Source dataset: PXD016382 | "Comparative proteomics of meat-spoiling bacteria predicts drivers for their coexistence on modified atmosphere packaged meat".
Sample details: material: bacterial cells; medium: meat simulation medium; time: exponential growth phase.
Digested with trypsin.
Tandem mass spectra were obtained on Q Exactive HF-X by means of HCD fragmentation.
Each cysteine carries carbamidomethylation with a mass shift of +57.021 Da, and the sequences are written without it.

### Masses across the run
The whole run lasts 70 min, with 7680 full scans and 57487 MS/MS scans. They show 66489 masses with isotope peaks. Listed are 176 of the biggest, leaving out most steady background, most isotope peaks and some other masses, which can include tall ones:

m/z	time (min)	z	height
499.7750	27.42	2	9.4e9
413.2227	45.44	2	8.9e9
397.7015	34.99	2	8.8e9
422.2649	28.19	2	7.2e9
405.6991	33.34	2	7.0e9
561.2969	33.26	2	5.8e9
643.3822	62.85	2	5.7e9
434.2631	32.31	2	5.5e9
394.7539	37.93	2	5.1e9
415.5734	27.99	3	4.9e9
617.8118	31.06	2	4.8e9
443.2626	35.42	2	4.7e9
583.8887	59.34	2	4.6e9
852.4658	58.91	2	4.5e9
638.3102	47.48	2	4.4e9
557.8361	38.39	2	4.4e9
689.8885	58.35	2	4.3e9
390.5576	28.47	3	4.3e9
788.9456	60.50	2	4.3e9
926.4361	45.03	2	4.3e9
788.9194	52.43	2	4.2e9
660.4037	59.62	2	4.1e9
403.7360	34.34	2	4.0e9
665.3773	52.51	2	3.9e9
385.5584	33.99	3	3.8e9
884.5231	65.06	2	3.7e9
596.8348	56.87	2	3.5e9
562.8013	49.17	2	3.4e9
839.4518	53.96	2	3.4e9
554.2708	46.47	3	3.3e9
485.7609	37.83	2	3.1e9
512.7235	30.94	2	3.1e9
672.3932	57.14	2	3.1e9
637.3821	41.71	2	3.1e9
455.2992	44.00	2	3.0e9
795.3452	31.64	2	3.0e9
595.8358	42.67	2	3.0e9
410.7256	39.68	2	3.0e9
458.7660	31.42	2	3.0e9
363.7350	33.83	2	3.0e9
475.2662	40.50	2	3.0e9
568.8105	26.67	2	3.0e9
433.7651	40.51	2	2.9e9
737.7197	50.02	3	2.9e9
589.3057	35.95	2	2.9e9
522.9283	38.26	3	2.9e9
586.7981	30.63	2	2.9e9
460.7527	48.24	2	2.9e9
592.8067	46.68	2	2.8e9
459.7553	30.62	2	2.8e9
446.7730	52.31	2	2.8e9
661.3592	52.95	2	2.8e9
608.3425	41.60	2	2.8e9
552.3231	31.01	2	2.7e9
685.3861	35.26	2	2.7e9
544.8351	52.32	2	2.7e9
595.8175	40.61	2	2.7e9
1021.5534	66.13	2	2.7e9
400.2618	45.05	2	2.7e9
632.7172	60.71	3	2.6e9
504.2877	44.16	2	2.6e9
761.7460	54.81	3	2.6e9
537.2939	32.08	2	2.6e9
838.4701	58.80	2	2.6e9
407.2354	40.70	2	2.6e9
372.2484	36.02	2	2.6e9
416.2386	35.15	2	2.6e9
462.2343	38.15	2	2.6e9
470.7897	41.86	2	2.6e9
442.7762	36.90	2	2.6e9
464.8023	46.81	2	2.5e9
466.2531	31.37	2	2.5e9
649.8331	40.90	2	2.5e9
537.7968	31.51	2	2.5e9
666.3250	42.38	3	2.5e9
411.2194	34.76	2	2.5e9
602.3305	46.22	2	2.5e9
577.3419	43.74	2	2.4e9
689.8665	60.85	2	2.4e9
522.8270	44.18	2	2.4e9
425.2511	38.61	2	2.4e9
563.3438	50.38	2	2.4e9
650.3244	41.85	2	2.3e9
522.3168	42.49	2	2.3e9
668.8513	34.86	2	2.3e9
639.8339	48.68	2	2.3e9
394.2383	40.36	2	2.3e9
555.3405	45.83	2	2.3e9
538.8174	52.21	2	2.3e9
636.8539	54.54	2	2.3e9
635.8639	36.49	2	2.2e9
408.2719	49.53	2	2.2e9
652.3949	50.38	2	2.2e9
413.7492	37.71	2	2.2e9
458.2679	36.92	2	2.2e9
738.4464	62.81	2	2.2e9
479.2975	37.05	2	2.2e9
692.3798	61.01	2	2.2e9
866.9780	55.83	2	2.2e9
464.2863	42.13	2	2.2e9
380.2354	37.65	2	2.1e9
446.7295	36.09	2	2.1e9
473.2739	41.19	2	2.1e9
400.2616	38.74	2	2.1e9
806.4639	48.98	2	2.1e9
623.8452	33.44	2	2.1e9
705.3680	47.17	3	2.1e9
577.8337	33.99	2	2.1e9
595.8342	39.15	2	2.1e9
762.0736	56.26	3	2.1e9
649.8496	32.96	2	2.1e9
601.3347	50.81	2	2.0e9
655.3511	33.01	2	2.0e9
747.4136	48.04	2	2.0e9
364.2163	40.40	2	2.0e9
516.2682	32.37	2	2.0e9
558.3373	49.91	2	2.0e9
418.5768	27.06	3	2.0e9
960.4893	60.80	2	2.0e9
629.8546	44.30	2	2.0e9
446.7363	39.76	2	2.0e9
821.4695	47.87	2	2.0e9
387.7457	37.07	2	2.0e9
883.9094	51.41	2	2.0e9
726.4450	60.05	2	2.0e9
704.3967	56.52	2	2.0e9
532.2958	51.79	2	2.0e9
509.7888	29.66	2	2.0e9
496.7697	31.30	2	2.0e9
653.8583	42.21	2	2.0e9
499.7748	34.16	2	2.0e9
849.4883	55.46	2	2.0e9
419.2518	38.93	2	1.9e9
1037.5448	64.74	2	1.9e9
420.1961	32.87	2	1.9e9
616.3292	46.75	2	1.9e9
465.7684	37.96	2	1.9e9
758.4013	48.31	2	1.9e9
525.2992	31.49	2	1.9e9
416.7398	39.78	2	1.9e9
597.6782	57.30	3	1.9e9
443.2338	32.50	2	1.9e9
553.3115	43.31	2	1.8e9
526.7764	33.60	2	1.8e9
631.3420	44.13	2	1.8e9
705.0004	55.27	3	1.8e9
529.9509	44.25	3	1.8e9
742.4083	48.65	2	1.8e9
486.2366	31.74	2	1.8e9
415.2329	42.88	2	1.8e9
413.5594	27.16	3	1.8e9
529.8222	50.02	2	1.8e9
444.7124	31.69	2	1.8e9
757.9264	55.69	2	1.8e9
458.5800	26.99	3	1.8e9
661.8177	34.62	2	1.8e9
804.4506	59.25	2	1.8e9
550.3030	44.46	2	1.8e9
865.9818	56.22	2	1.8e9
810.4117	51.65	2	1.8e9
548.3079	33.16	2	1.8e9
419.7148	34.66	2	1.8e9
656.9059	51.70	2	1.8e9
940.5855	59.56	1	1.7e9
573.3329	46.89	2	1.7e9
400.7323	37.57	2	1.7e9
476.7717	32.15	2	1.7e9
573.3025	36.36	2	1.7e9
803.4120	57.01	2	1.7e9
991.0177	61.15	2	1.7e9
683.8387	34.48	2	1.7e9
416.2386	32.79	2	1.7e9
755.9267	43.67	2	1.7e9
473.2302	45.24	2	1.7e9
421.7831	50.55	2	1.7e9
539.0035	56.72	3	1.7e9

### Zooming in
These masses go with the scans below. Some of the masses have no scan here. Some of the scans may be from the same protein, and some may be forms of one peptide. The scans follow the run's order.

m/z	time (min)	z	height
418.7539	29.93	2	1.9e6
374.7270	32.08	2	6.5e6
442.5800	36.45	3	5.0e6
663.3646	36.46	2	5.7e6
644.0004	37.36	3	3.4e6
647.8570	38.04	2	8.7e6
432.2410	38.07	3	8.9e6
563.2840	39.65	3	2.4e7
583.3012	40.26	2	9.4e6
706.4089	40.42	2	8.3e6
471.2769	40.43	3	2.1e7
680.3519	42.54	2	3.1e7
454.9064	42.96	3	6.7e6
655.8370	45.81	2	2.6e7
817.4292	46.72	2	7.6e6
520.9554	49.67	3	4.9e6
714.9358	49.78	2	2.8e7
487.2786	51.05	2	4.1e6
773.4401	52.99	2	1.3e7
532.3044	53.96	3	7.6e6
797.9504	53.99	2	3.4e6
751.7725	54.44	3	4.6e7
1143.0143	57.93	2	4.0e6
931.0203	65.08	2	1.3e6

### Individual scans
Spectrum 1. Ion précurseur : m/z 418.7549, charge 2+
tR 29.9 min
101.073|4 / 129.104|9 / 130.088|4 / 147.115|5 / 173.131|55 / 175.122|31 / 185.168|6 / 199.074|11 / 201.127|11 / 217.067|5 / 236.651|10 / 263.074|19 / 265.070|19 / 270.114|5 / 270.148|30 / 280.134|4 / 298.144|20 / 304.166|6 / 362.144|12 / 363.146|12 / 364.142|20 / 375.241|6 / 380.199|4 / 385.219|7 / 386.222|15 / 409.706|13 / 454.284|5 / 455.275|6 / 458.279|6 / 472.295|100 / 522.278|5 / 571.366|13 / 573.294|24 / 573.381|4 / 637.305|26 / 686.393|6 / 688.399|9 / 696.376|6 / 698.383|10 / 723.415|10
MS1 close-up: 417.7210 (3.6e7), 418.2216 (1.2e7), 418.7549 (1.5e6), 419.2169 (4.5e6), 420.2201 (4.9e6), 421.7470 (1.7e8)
Candidate sequences:
1) LSDKFVK | 0.90
Peak annotations: 130.088: y1-NH3, 147.115: y1, 173.131: a2, 201.127: b2, 298.144: b3-H2O, 375.241: y3-H2O, 573.294: b5-H2O, 723.415: y6

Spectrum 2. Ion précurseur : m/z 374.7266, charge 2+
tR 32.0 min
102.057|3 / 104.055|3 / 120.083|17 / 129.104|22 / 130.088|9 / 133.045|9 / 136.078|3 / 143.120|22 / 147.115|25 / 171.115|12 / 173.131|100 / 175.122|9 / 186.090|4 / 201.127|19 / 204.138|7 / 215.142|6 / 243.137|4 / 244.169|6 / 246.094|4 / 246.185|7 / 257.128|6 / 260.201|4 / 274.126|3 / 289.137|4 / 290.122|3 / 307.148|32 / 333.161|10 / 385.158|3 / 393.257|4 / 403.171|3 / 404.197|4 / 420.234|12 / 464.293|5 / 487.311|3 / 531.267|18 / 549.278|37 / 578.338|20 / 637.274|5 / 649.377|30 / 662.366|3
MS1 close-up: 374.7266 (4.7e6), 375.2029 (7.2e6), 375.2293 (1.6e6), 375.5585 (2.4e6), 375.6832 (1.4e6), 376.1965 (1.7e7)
Candidate sequences:
1) VANAFVK | 0.99
Peak annotations: 120.083: imm F, 129.104: y1-H2O, 130.088: y1-NH3, 143.120: a2, 147.115: y1, 171.115: b2, 246.185: y2, 257.128: internal-ANA, 333.161: internal-NAF, 393.257: y3, 404.197: internal-ANAF, 464.293: y4, 578.338: y5, 649.377: y6

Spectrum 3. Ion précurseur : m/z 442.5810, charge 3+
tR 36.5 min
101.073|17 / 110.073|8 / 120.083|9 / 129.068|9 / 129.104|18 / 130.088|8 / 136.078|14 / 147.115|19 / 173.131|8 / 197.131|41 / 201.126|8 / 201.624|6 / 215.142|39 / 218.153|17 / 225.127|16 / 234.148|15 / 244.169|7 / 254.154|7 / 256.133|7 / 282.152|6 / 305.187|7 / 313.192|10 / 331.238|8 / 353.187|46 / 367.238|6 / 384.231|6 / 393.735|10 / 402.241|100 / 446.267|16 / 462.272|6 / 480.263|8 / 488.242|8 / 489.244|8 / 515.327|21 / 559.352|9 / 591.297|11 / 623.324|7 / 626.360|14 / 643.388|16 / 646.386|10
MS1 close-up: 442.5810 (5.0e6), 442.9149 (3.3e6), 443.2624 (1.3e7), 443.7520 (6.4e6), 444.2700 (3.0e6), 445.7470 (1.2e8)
Candidate sequences:
1) EIHTQASLDIAK | 0.99
Peak annotations: 101.073: imm Q, 110.073: imm H, 129.104: y1-H2O, 130.088: y1-NH3, 147.115: y1, 201.126: y2-NH3, 215.142: a2, 218.153: y2, 225.127: b2-H2O, 331.238: y3, 446.267: y4, 480.263: internal-IHTQ, 489.244: b9-H2O^2, 559.352: y5, 591.297: b5-H2O, 646.386: y6

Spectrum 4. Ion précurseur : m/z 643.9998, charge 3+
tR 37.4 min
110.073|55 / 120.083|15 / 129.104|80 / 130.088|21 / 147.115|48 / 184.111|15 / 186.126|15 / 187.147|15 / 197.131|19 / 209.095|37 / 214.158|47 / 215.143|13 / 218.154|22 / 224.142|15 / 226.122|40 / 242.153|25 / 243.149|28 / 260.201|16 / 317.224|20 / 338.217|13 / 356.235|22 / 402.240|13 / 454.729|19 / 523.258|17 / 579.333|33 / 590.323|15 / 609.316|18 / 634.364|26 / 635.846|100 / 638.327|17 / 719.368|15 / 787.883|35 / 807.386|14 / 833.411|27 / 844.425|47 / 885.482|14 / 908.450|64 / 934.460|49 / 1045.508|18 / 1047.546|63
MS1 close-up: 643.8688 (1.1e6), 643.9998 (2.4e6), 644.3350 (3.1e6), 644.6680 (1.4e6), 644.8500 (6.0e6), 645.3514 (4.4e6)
Candidate sequences:
1) NKLDETAIHPESYDVAK | 0.90
Peak annotations: 110.073: imm H, 129.104: y1-H2O, 130.088: y1-NH3, 147.115: y1, 218.154: y2, 226.122: b2-NH3, 243.149: b2, 317.224: y3, 356.235: b3, 454.729: y8^2, 523.258: y9^2, 638.327: precursor-NH3^3, 787.883: y14^2, 807.386: b14^2, 844.425: y15^2, 885.482: b8, 908.450: y8, 1045.508: y9
Apparently also in the isolation window: QILTNESNELK [z=2] - 242.153: b2, 260.201: y2, 590.323: y5, 719.368: y6, 833.411: y7, 934.460: y8, 1047.546: y9

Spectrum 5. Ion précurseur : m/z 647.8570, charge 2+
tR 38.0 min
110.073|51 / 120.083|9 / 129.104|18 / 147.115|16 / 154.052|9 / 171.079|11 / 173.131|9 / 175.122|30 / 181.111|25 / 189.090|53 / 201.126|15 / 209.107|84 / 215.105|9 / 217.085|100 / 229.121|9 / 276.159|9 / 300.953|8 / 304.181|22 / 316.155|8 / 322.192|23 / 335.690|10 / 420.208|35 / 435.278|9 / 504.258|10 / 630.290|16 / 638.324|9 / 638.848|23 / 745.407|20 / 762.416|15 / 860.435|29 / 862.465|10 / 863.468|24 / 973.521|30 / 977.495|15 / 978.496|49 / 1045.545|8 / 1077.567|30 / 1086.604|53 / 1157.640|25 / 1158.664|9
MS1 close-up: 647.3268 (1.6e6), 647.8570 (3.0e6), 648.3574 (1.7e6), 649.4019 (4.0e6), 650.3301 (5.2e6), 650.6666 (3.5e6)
Candidate sequences:
1) HALIDQLSGGQR | 0.99
Peak annotations: 110.073: imm H, 173.131: internal-LS-CO, 175.122: y1, 181.111: a2, 201.126: internal-LS, 209.107: b2, 229.121: internal-ID, 304.181: b3-H2O, 322.192: b3, 435.278: b4, 504.258: y5, 638.848: precursor-H2O^2, 745.407: y7, 860.435: y8, 973.521: y9, 1086.604: y10, 1157.640: y11

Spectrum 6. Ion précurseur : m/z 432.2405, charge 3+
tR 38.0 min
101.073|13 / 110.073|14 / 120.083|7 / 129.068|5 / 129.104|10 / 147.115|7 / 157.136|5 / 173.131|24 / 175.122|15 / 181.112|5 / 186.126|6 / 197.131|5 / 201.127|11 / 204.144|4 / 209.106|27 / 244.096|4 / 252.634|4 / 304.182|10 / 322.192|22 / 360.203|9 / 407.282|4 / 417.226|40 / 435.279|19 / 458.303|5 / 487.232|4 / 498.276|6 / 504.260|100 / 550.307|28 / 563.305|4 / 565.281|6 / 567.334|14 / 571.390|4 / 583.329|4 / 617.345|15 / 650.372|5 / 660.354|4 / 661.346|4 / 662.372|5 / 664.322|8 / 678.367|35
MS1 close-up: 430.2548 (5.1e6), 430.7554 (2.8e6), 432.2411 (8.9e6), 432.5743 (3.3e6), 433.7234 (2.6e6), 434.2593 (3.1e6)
The same neutral mass as scan 5, at another charge and at about the same time. The peaks in common include scan 5's b2, b3, b4, y1 and y5.
Candidate sequences:
1) HALIDQLSGGQR | 0.99
Peak annotations: 101.073: imm Q, 110.073: imm H, 173.131: internal-LS-CO, 175.122: y1, 181.112: a2, 201.127: internal-LS, 209.106: b2, 244.096: internal-DQ, 252.634: y5^2, 304.182: b3-H2O, 322.192: b3, 360.203: y3, 407.282: a4, 417.226: y4, 435.279: b4, 487.232: y5-NH3, 504.260: y5, 550.307: b5, 617.345: y6, 650.372: a6, 660.354: b6-H2O, 661.346: b6-NH3, 678.367: b6

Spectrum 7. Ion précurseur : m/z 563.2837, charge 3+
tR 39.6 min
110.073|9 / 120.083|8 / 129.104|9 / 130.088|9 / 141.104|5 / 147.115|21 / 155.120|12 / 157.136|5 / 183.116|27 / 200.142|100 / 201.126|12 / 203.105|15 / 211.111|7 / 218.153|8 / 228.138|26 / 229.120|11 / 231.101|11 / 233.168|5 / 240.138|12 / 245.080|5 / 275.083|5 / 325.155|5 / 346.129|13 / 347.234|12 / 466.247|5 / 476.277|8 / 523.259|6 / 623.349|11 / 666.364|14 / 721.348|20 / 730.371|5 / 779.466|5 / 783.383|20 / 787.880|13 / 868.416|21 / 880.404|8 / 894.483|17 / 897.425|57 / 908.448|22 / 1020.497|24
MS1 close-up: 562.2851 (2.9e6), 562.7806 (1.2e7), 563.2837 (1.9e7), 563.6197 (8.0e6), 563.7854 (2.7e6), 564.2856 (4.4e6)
Relative to scan 4, the neutral mass is about 242.15 Da lighter. Shared peaks include that scan's y1, y2, y8, y9^2 and y14^2.
Candidate sequences:
1) LDETAIHPESYDVAK | 0.90
Peak annotations: 110.073: imm H, 129.104: y1-H2O, 130.088: y1-NH3, 147.115: y1, 200.142: y2-H2O, 201.126: a2, 211.111: b2-H2O, 218.153: y2, 229.120: b2, 346.129: internal-DET, 523.259: y9^2, 730.371: y13^2, 787.880: y14^2, 908.448: y8
Apparently also in the isolation window: NLNCFETVK [z=2] - 228.138: b2, 347.234: y3, 476.277: y4, 623.349: y5, 783.383: y6, 897.425: y7

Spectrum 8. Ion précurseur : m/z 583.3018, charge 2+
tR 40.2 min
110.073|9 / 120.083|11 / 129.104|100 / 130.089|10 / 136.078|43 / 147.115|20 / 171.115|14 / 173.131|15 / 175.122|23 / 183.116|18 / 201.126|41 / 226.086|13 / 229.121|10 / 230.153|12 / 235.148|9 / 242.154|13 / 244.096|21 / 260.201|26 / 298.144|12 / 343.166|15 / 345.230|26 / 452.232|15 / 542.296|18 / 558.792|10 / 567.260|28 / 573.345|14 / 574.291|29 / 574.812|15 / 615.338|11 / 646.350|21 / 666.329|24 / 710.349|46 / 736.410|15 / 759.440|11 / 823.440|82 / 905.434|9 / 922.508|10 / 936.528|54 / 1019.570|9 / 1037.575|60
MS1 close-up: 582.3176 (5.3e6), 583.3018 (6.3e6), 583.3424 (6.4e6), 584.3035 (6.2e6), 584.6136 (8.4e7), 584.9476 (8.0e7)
Candidate sequences:
1) QDVLSM[Oxidation]TDLK | 0.99
Peak annotations: 129.104: y1-H2O, 130.089: y1-NH3, 147.115: y1, 226.086: b2-H2O, 244.096: b2, 260.201: y2, 343.166: b3, 574.291: precursor-H2O^2, 646.350: y6-CH4SO, 710.349: y6, 759.440: y7-CH4SO, 823.440: y7, 922.508: y8
Apparently also in the isolation window: KTISYLDAVR [z=2] - 175.122: y1, 230.153: b2, 345.230: y3, 573.345: y5, 736.410: y6, 936.528: y8, 1037.575: y9

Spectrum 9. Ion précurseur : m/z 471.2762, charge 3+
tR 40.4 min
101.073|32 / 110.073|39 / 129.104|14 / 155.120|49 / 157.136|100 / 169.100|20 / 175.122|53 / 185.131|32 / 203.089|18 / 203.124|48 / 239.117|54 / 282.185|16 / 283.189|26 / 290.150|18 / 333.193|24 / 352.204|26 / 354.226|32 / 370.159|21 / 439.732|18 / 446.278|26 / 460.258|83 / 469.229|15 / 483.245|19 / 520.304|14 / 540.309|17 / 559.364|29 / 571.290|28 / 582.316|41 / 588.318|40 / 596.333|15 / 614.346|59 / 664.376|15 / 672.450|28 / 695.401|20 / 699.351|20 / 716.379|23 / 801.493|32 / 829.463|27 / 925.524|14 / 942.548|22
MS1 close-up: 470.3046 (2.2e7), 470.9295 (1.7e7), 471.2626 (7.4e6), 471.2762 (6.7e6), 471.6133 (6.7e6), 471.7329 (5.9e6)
Candidate sequences:
1) ALSTTHEILIASR | 0.99
Peak annotations: 110.073: imm H, 157.136: a2, 175.122: y1, 185.131: b2, 333.193: y3, 446.278: y4, 520.304: y9^2, 559.364: y5, 614.346: y11^2, 672.450: y6, 801.493: y7
Apparently also in the isolation window: VMTHLIQQGLDR [z=3] - 290.150: y2, 460.258: y4, 469.229: b4, 582.316: b5, 588.318: y5, 695.401: b6, 716.379: y6, 829.463: y7, 942.548: y8

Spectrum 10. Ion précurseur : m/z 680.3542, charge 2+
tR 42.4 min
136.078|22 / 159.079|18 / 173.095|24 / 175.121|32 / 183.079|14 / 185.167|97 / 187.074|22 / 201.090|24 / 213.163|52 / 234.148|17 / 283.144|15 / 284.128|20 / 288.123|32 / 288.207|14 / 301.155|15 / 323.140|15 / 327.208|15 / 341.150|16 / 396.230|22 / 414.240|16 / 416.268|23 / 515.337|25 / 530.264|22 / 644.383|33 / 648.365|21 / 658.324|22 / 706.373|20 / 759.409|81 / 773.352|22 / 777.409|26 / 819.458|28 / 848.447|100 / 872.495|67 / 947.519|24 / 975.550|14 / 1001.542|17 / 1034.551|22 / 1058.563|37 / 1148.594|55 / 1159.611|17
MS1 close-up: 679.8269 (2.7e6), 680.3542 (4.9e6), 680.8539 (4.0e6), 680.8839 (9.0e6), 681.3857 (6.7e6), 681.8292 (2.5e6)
Candidate sequences:
1) EATGELDEVQIR | 0.99
Peak annotations: 173.095: a2, 175.121: y1, 183.079: b2-H2O, 201.090: b2, 284.128: b3-H2O, 288.123: internal-TGE, 288.207: y2, 341.150: b4-H2O, 416.268: y3, 515.337: y4, 644.383: y5, 759.409: y6, 872.495: y7, 1001.542: y8, 1058.563: y9, 1159.611: y10

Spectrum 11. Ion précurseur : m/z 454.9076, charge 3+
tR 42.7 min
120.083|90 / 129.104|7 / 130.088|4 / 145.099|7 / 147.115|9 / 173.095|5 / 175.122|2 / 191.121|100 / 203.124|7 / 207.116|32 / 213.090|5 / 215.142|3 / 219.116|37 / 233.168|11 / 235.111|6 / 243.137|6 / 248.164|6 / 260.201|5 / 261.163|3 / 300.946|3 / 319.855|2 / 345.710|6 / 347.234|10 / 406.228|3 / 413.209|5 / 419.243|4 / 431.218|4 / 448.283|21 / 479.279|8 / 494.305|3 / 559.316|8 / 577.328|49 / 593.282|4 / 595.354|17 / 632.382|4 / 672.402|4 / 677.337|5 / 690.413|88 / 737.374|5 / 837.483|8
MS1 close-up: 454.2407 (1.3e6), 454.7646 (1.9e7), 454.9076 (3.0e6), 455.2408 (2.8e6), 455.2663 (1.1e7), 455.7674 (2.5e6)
Candidate sequences:
1) EEFPDLTVEKR | 0.90
Peak annotations: 120.083: imm F, 175.122: y1, 479.279: y8^2, 632.382: y5

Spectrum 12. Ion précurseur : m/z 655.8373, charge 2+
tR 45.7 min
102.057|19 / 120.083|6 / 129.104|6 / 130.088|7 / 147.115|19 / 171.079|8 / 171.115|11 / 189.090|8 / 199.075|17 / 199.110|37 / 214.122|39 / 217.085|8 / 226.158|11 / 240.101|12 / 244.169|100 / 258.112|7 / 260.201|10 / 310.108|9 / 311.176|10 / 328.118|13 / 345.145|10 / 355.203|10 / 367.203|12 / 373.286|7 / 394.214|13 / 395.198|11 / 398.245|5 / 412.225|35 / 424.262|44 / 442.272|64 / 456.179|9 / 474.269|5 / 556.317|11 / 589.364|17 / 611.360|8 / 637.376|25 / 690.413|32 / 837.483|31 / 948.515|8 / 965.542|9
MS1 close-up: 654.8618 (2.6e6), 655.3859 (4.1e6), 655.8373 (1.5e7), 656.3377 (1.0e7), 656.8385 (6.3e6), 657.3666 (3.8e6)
Candidate sequences:
1) ESEQFTSELIK | 0.99
Peak annotations: 102.057: a1, 120.083: imm F, 129.104: y1-H2O, 130.088: y1-NH3, 147.115: y1, 189.090: a2, 199.075: b2-H2O, 217.085: b2, 260.201: y2, 328.118: b3-H2O, 345.145: internal-SEQ, 373.286: y3, 456.179: b4-H2O, 474.269: y8-H2O^2, 589.364: y5, 690.413: y6, 837.483: y7, 948.515: y8-NH3, 965.542: y8

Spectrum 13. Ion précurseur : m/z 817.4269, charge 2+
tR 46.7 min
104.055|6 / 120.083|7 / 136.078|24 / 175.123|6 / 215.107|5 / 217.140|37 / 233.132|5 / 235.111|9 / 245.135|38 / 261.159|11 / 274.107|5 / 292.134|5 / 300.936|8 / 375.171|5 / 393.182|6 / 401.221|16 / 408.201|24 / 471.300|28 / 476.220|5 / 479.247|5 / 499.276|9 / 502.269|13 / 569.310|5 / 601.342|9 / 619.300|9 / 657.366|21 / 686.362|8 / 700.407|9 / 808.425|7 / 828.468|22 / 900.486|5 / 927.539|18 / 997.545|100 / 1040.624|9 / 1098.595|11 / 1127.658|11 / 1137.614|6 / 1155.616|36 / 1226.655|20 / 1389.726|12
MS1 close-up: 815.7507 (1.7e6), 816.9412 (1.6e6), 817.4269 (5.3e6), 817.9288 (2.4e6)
Candidate sequences:
1) MLYAGTPAEVVTPER | 0.99
Peak annotations: 104.055: imm M, 136.078: imm Y, 175.123: y1, 217.140: a2, 235.111: internal-YA, 245.135: b2, 292.134: internal-YAG, 393.182: internal-YAGT, 401.221: y3, 408.201: b3, 499.276: y9^2, 502.269: y4, 569.310: y11-H2O^2, 601.342: y5, 619.300: b6-H2O, 686.362: y13-H2O^2, 700.407: y6, 808.425: precursor-H2O^2, 900.486: y8, 997.545: y9, 1098.595: y10, 1137.614: y11-H2O, 1155.616: y11, 1226.655: y12, 1389.726: y13
Apparently also in the isolation window: STGPYSLVTQQPLGGK [z=2] - 261.159: y3, 471.300: y5, 828.468: y8, 927.539: y9, 1040.624: y10, 1127.658: y11

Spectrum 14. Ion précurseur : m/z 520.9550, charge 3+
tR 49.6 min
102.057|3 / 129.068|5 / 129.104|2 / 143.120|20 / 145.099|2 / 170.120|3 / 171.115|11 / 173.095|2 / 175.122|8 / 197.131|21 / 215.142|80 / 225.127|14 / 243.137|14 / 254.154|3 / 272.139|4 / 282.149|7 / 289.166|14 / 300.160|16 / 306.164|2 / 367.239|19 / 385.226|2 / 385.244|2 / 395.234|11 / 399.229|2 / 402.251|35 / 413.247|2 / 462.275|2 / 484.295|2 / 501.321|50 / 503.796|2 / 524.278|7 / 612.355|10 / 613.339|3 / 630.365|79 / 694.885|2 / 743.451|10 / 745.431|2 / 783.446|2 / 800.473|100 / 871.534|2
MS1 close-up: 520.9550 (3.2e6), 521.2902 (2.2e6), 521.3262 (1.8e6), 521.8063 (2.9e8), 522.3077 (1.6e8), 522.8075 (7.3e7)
Candidate sequences:
1) ATTADKEVIDWALK | 0.60
Peak annotations: 145.099: a2, 173.095: b2, 694.885: y12^2, 745.431: y6

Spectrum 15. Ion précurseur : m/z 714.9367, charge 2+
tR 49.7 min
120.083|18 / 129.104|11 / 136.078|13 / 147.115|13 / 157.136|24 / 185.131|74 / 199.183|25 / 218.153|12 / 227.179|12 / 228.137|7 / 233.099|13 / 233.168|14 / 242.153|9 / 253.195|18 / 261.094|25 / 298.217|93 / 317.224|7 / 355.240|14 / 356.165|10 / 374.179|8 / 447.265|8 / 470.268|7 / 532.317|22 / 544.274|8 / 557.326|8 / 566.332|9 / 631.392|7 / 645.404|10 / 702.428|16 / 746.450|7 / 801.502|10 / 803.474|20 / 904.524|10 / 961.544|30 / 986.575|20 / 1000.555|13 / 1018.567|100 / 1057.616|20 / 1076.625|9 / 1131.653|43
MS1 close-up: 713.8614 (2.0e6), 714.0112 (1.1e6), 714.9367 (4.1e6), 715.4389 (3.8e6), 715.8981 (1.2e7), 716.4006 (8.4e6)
Candidate sequences:
1) ALIIGGTGTIGSAVAK | 0.99
Peak annotations: 129.104: y1-H2O, 147.115: y1, 157.136: a2, 185.131: b2, 199.183: internal-LI-CO, 218.153: y2, 227.179: internal-LI, 228.137: internal-IGG, 242.153: internal-AVA, 298.217: b3, 317.224: y3, 532.317: y6, 557.326: y13-H2O^2, 566.332: y13^2, 645.404: y7, 746.450: y8, 803.474: y9, 904.524: y10, 961.544: y11, 1000.555: y12-H2O, 1018.567: y12, 1131.653: y13
Apparently also in the isolation window: EMIAGQVAALATQK [z=2] - 261.094: b2, 374.179: b3, 447.265: y4, 702.428: y7, 986.575: y10, 1057.616: y11

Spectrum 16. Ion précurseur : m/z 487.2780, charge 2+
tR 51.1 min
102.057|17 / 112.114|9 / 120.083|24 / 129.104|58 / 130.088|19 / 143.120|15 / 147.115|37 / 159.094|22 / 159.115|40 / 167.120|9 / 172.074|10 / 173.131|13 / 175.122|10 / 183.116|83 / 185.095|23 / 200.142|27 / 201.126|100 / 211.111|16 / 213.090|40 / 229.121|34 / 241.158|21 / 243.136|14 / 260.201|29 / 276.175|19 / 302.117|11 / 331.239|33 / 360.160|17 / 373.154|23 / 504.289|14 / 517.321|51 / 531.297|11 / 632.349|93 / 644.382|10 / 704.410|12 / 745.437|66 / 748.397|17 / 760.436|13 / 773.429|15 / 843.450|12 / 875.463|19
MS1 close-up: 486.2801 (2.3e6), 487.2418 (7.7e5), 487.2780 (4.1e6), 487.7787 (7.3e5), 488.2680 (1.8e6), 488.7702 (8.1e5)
Candidate sequences:
1) EVIDWALK | 0.98
Peak annotations: 102.057: a1, 129.104: y1-H2O, 130.088: y1-NH3, 147.115: y1, 159.094: imm W, 201.126: a2, 211.111: b2-H2O, 229.121: b2, 260.201: y2, 302.117: internal-DW, 331.239: y3, 373.154: internal-DWA, 517.321: y4, 632.349: y5, 745.437: y6

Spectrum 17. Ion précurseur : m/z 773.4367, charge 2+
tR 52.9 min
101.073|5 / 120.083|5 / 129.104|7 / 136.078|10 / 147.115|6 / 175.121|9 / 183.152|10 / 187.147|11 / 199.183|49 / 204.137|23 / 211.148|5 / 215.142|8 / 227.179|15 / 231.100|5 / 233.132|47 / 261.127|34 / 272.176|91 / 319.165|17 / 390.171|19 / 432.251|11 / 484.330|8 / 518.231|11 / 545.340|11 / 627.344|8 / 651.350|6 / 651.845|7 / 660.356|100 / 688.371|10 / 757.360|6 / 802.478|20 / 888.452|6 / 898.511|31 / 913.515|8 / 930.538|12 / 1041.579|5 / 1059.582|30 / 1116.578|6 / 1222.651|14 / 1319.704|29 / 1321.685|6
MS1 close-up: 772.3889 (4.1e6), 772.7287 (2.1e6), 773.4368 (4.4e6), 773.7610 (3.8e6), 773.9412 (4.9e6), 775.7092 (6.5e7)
Candidate sequences:
1) IIPYEQGSILLDGK | 0.90
Peak annotations: 101.073: imm Q, 129.104: y1-H2O, 136.078: imm Y, 147.115: y1, 183.152: internal-IP-CO, 199.183: a2, 204.137: y2, 211.148: internal-IP, 227.179: b2, 233.132: internal-PY-CO, 261.127: internal-PY, 319.165: y3, 390.171: internal-PYE, 432.251: y4, 518.231: internal-PYEQ, 545.340: y5, 651.350: y12-H2O^2, 651.845: y12-NH3^2, 660.356: y12^2, 802.478: y8, 888.452: b8, 913.515: y9-NH3, 930.538: y9, 1041.579: y10-H2O, 1059.582: y10, 1222.651: y11, 1319.704: y12

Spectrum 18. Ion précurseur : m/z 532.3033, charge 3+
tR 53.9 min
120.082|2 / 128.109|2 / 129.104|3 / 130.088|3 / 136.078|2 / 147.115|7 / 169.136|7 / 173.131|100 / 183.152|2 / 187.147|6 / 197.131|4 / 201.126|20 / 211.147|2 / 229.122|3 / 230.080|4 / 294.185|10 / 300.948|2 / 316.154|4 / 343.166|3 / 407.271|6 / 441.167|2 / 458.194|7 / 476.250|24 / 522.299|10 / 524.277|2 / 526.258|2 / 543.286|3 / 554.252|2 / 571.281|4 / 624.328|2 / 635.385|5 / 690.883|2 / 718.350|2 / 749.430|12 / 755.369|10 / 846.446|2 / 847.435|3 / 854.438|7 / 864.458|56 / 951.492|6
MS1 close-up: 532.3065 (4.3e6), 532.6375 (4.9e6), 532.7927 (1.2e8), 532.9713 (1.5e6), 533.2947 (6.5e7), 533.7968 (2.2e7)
Candidate sequences:
1) TIIMVLHDLNQAAR | 0.60
Peak annotations: 187.147: a2, 197.131: b2-H2O, 690.883: y12^2

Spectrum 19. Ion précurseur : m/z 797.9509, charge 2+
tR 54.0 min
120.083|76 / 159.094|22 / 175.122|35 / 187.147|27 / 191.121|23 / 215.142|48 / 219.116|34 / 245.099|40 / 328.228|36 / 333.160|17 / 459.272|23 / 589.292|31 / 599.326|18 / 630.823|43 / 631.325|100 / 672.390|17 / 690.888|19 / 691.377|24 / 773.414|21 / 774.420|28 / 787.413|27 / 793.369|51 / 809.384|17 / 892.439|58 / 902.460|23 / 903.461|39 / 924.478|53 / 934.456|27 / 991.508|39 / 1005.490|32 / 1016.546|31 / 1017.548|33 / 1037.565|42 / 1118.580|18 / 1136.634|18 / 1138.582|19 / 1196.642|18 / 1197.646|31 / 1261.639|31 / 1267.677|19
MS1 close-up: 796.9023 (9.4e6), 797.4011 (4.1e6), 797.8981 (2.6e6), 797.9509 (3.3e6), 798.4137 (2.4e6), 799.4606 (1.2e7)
Candidate sequences:
1) TIIMVLHDLNQAAR | 0.99
Peak annotations: 175.122: y1, 187.147: a2, 215.142: b2, 328.228: b3, 459.272: b4, 672.390: y6, 690.888: y12^2, 787.413: y7, 924.478: y8, 1037.565: y9, 1136.634: y10, 1267.677: y11
Apparently also in the isolation window: FANPM[Oxidation]IEALWNNR [z=2] - 219.116: b2, 333.160: b3, 589.292: y4, 773.414: y6, 902.460: y7

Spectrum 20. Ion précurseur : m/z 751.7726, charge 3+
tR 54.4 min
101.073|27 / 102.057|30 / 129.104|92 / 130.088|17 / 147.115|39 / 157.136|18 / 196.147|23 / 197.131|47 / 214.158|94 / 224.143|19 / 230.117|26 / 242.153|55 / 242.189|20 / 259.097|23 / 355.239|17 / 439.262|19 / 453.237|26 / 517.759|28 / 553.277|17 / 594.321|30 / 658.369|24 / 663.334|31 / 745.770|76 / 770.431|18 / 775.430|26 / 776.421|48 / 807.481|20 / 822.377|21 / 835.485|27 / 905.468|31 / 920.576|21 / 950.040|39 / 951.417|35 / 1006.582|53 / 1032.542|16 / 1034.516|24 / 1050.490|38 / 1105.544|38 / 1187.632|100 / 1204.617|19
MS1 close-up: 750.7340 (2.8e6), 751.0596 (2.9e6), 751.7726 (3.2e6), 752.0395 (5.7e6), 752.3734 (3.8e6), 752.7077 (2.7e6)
Candidate sequences:
1) QILTQLQLKPSDLGTEELVK | 0.90
Peak annotations: 101.073: a1, 102.057: imm E, 129.104: y1-H2O, 130.088: y1-NH3, 147.115: y1, 214.158: a2, 224.143: b2-H2O, 230.117: internal-TQ, 242.153: b2, 242.189: internal-LK, 259.097: internal-EE, 355.239: b3, 439.262: b4-NH3, 594.321: y11^2, 658.369: y12^2, 745.770: precursor-H2O^3, 770.431: y14-NH3^2, 775.430: y7, 807.481: b7-H2O, 835.485: y15^2, 920.576: b8-H2O, 950.040: y17^2, 1006.582: y18^2, 1187.632: y11
Apparently also in the isolation window: HIEPWIEEAVVEM[Oxidation]ENDGIK [z=3] - 663.334: b5, 776.421: b6, 822.377: y7, 905.468: b7, 951.417: y8, 1050.490: y9, 1105.544: b9, 1204.617: b10

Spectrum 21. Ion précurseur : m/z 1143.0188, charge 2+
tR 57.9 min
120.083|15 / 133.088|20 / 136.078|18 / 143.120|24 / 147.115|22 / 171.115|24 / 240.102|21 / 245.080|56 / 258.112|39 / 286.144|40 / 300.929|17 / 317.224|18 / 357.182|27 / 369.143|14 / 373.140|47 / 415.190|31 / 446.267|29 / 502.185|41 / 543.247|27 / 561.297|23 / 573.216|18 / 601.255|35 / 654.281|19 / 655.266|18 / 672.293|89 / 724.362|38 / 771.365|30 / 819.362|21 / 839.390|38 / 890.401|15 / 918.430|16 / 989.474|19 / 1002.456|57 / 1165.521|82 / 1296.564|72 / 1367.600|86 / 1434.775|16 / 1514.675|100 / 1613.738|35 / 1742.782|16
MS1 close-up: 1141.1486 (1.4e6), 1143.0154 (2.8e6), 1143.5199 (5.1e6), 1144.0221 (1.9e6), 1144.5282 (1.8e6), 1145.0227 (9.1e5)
Candidate sequences:
1) AVDEQEVFAMYYDYDEAVK | 0.99
Peak annotations: 120.083: imm F, 136.078: imm Y, 143.120: a2, 147.115: y1, 171.115: b2, 240.102: internal-EQ-H2O, 245.080: internal-DE, 258.112: internal-EQ, 286.144: b3, 317.224: y3, 357.182: internal-QEV, 373.140: internal-DEQ, 415.190: b4, 446.267: y4, 502.185: internal-DEQE, 543.247: b5, 561.297: y5, 654.281: b6-H2O, 655.266: b6-NH3, 672.293: b6, 724.362: y6, 771.365: b7, 839.390: y7, 918.430: b8, 989.474: b9, 1002.456: y8, 1165.521: y9, 1296.564: y10, 1367.600: y11, 1514.675: y12, 1613.738: y13, 1742.782: y14

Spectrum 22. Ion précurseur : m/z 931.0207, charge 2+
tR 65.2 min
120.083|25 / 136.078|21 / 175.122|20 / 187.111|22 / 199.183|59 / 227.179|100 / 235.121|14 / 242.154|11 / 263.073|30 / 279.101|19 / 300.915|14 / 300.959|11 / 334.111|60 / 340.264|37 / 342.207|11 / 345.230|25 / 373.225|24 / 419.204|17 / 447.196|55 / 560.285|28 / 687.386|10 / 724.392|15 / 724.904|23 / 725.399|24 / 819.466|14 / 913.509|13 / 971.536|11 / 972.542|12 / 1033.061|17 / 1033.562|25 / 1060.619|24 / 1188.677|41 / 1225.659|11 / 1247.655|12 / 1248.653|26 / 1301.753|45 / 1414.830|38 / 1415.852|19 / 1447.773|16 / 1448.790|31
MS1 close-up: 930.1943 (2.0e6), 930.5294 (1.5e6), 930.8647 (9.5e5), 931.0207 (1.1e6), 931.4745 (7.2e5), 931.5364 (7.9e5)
Candidate sequences:
1) M[Oxidation]DAIIIQQLTSELTLR | 0.99
Peak annotations: 175.122: y1, 263.073: b2, 334.111: b3, 340.264: internal-III, 419.204: a4, 447.196: b4, 560.285: b5, 819.466: y7, 1060.619: y9, 1188.677: y10, 1301.753: y11, 1414.830: y12

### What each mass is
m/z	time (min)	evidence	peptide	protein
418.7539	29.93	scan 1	LSDKFVK	tex
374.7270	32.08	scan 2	VANAFVK	Short chain dehydrogenase (A0A1D2K6P8)
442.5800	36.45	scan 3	EIHTQASLDIAK	fhuC
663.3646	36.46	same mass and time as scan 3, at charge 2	EIHTQASLDIAK	fhuC
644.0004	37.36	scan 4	NKLDETAIHPESYDVAK	tex
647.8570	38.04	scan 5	HALIDQLSGGQR	fhuC
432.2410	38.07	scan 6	HALIDQLSGGQR	fhuC
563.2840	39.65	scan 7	LDETAIHPESYDVAK	tex
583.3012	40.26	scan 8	QDVLSM[Oxidation]TDLK	tex
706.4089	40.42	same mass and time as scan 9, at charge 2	ALSTTHEILIASR	Short chain dehydrogenase (A0A1D2K6P8)
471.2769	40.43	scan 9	ALSTTHEILIASR	Short chain dehydrogenase (A0A1D2K6P8)
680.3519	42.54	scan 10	EATGELDEVQIR	tex
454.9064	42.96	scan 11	EEFPDLTVEKR	tex
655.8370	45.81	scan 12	ESEQFTSELIK	tex
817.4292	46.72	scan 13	MLYAGTPAEVVTPER	fhuC
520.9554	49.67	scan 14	ATTADKEVIDWALK (uncertain)	fhuC, if the peptide is right
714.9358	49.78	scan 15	ALIIGGTGTIGSAVAK	Short chain dehydrogenase (A0A1D2K6P8)
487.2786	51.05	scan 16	EVIDWALK	fhuC
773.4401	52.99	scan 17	IIPYEQGSILLDGK	fhuC
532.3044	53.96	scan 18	TIIMVLHDLNQAAR (uncertain)	fhuC, if the peptide is right
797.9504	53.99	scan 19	TIIMVLHDLNQAAR	fhuC
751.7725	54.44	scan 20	QILTQLQLKPSDLGTEELVK	tex
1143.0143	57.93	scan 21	AVDEQEVFAMYYDYDEAVK	tex
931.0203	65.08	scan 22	M[Oxidation]DAIIIQQLTSELTLR	tex

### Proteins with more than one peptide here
- Scans 1, 4, 7, 8, 10, 11, 12, 20, 21 and 22: 10 peptides of RNA helicase transcriptional accessory protein (tex, A0A1D2LP95). These scans cover residues 1-16, 42-53, 198-216, 386-396, 423-433, 553-589, 635-644 and 678-684 of its 721 residues.
- Scans 2, 9 and 15: 3 peptides of Short chain dehydrogenase (CNY62_01520, A0A1D2K6P8). These scans cover residues 4-32 and 179-185 of its 200 residues.
- Scans 3, 5, 6, 13, 16, 17 and 19: 6 peptides of ABC transporter ATP-binding protein (fhuC, A0A1D2LKN1). These scans cover residues 52-77, 117-124, 133-144, 191-204 and 217-231 of its 265 residues. Scans 14 and 18 may belong here too.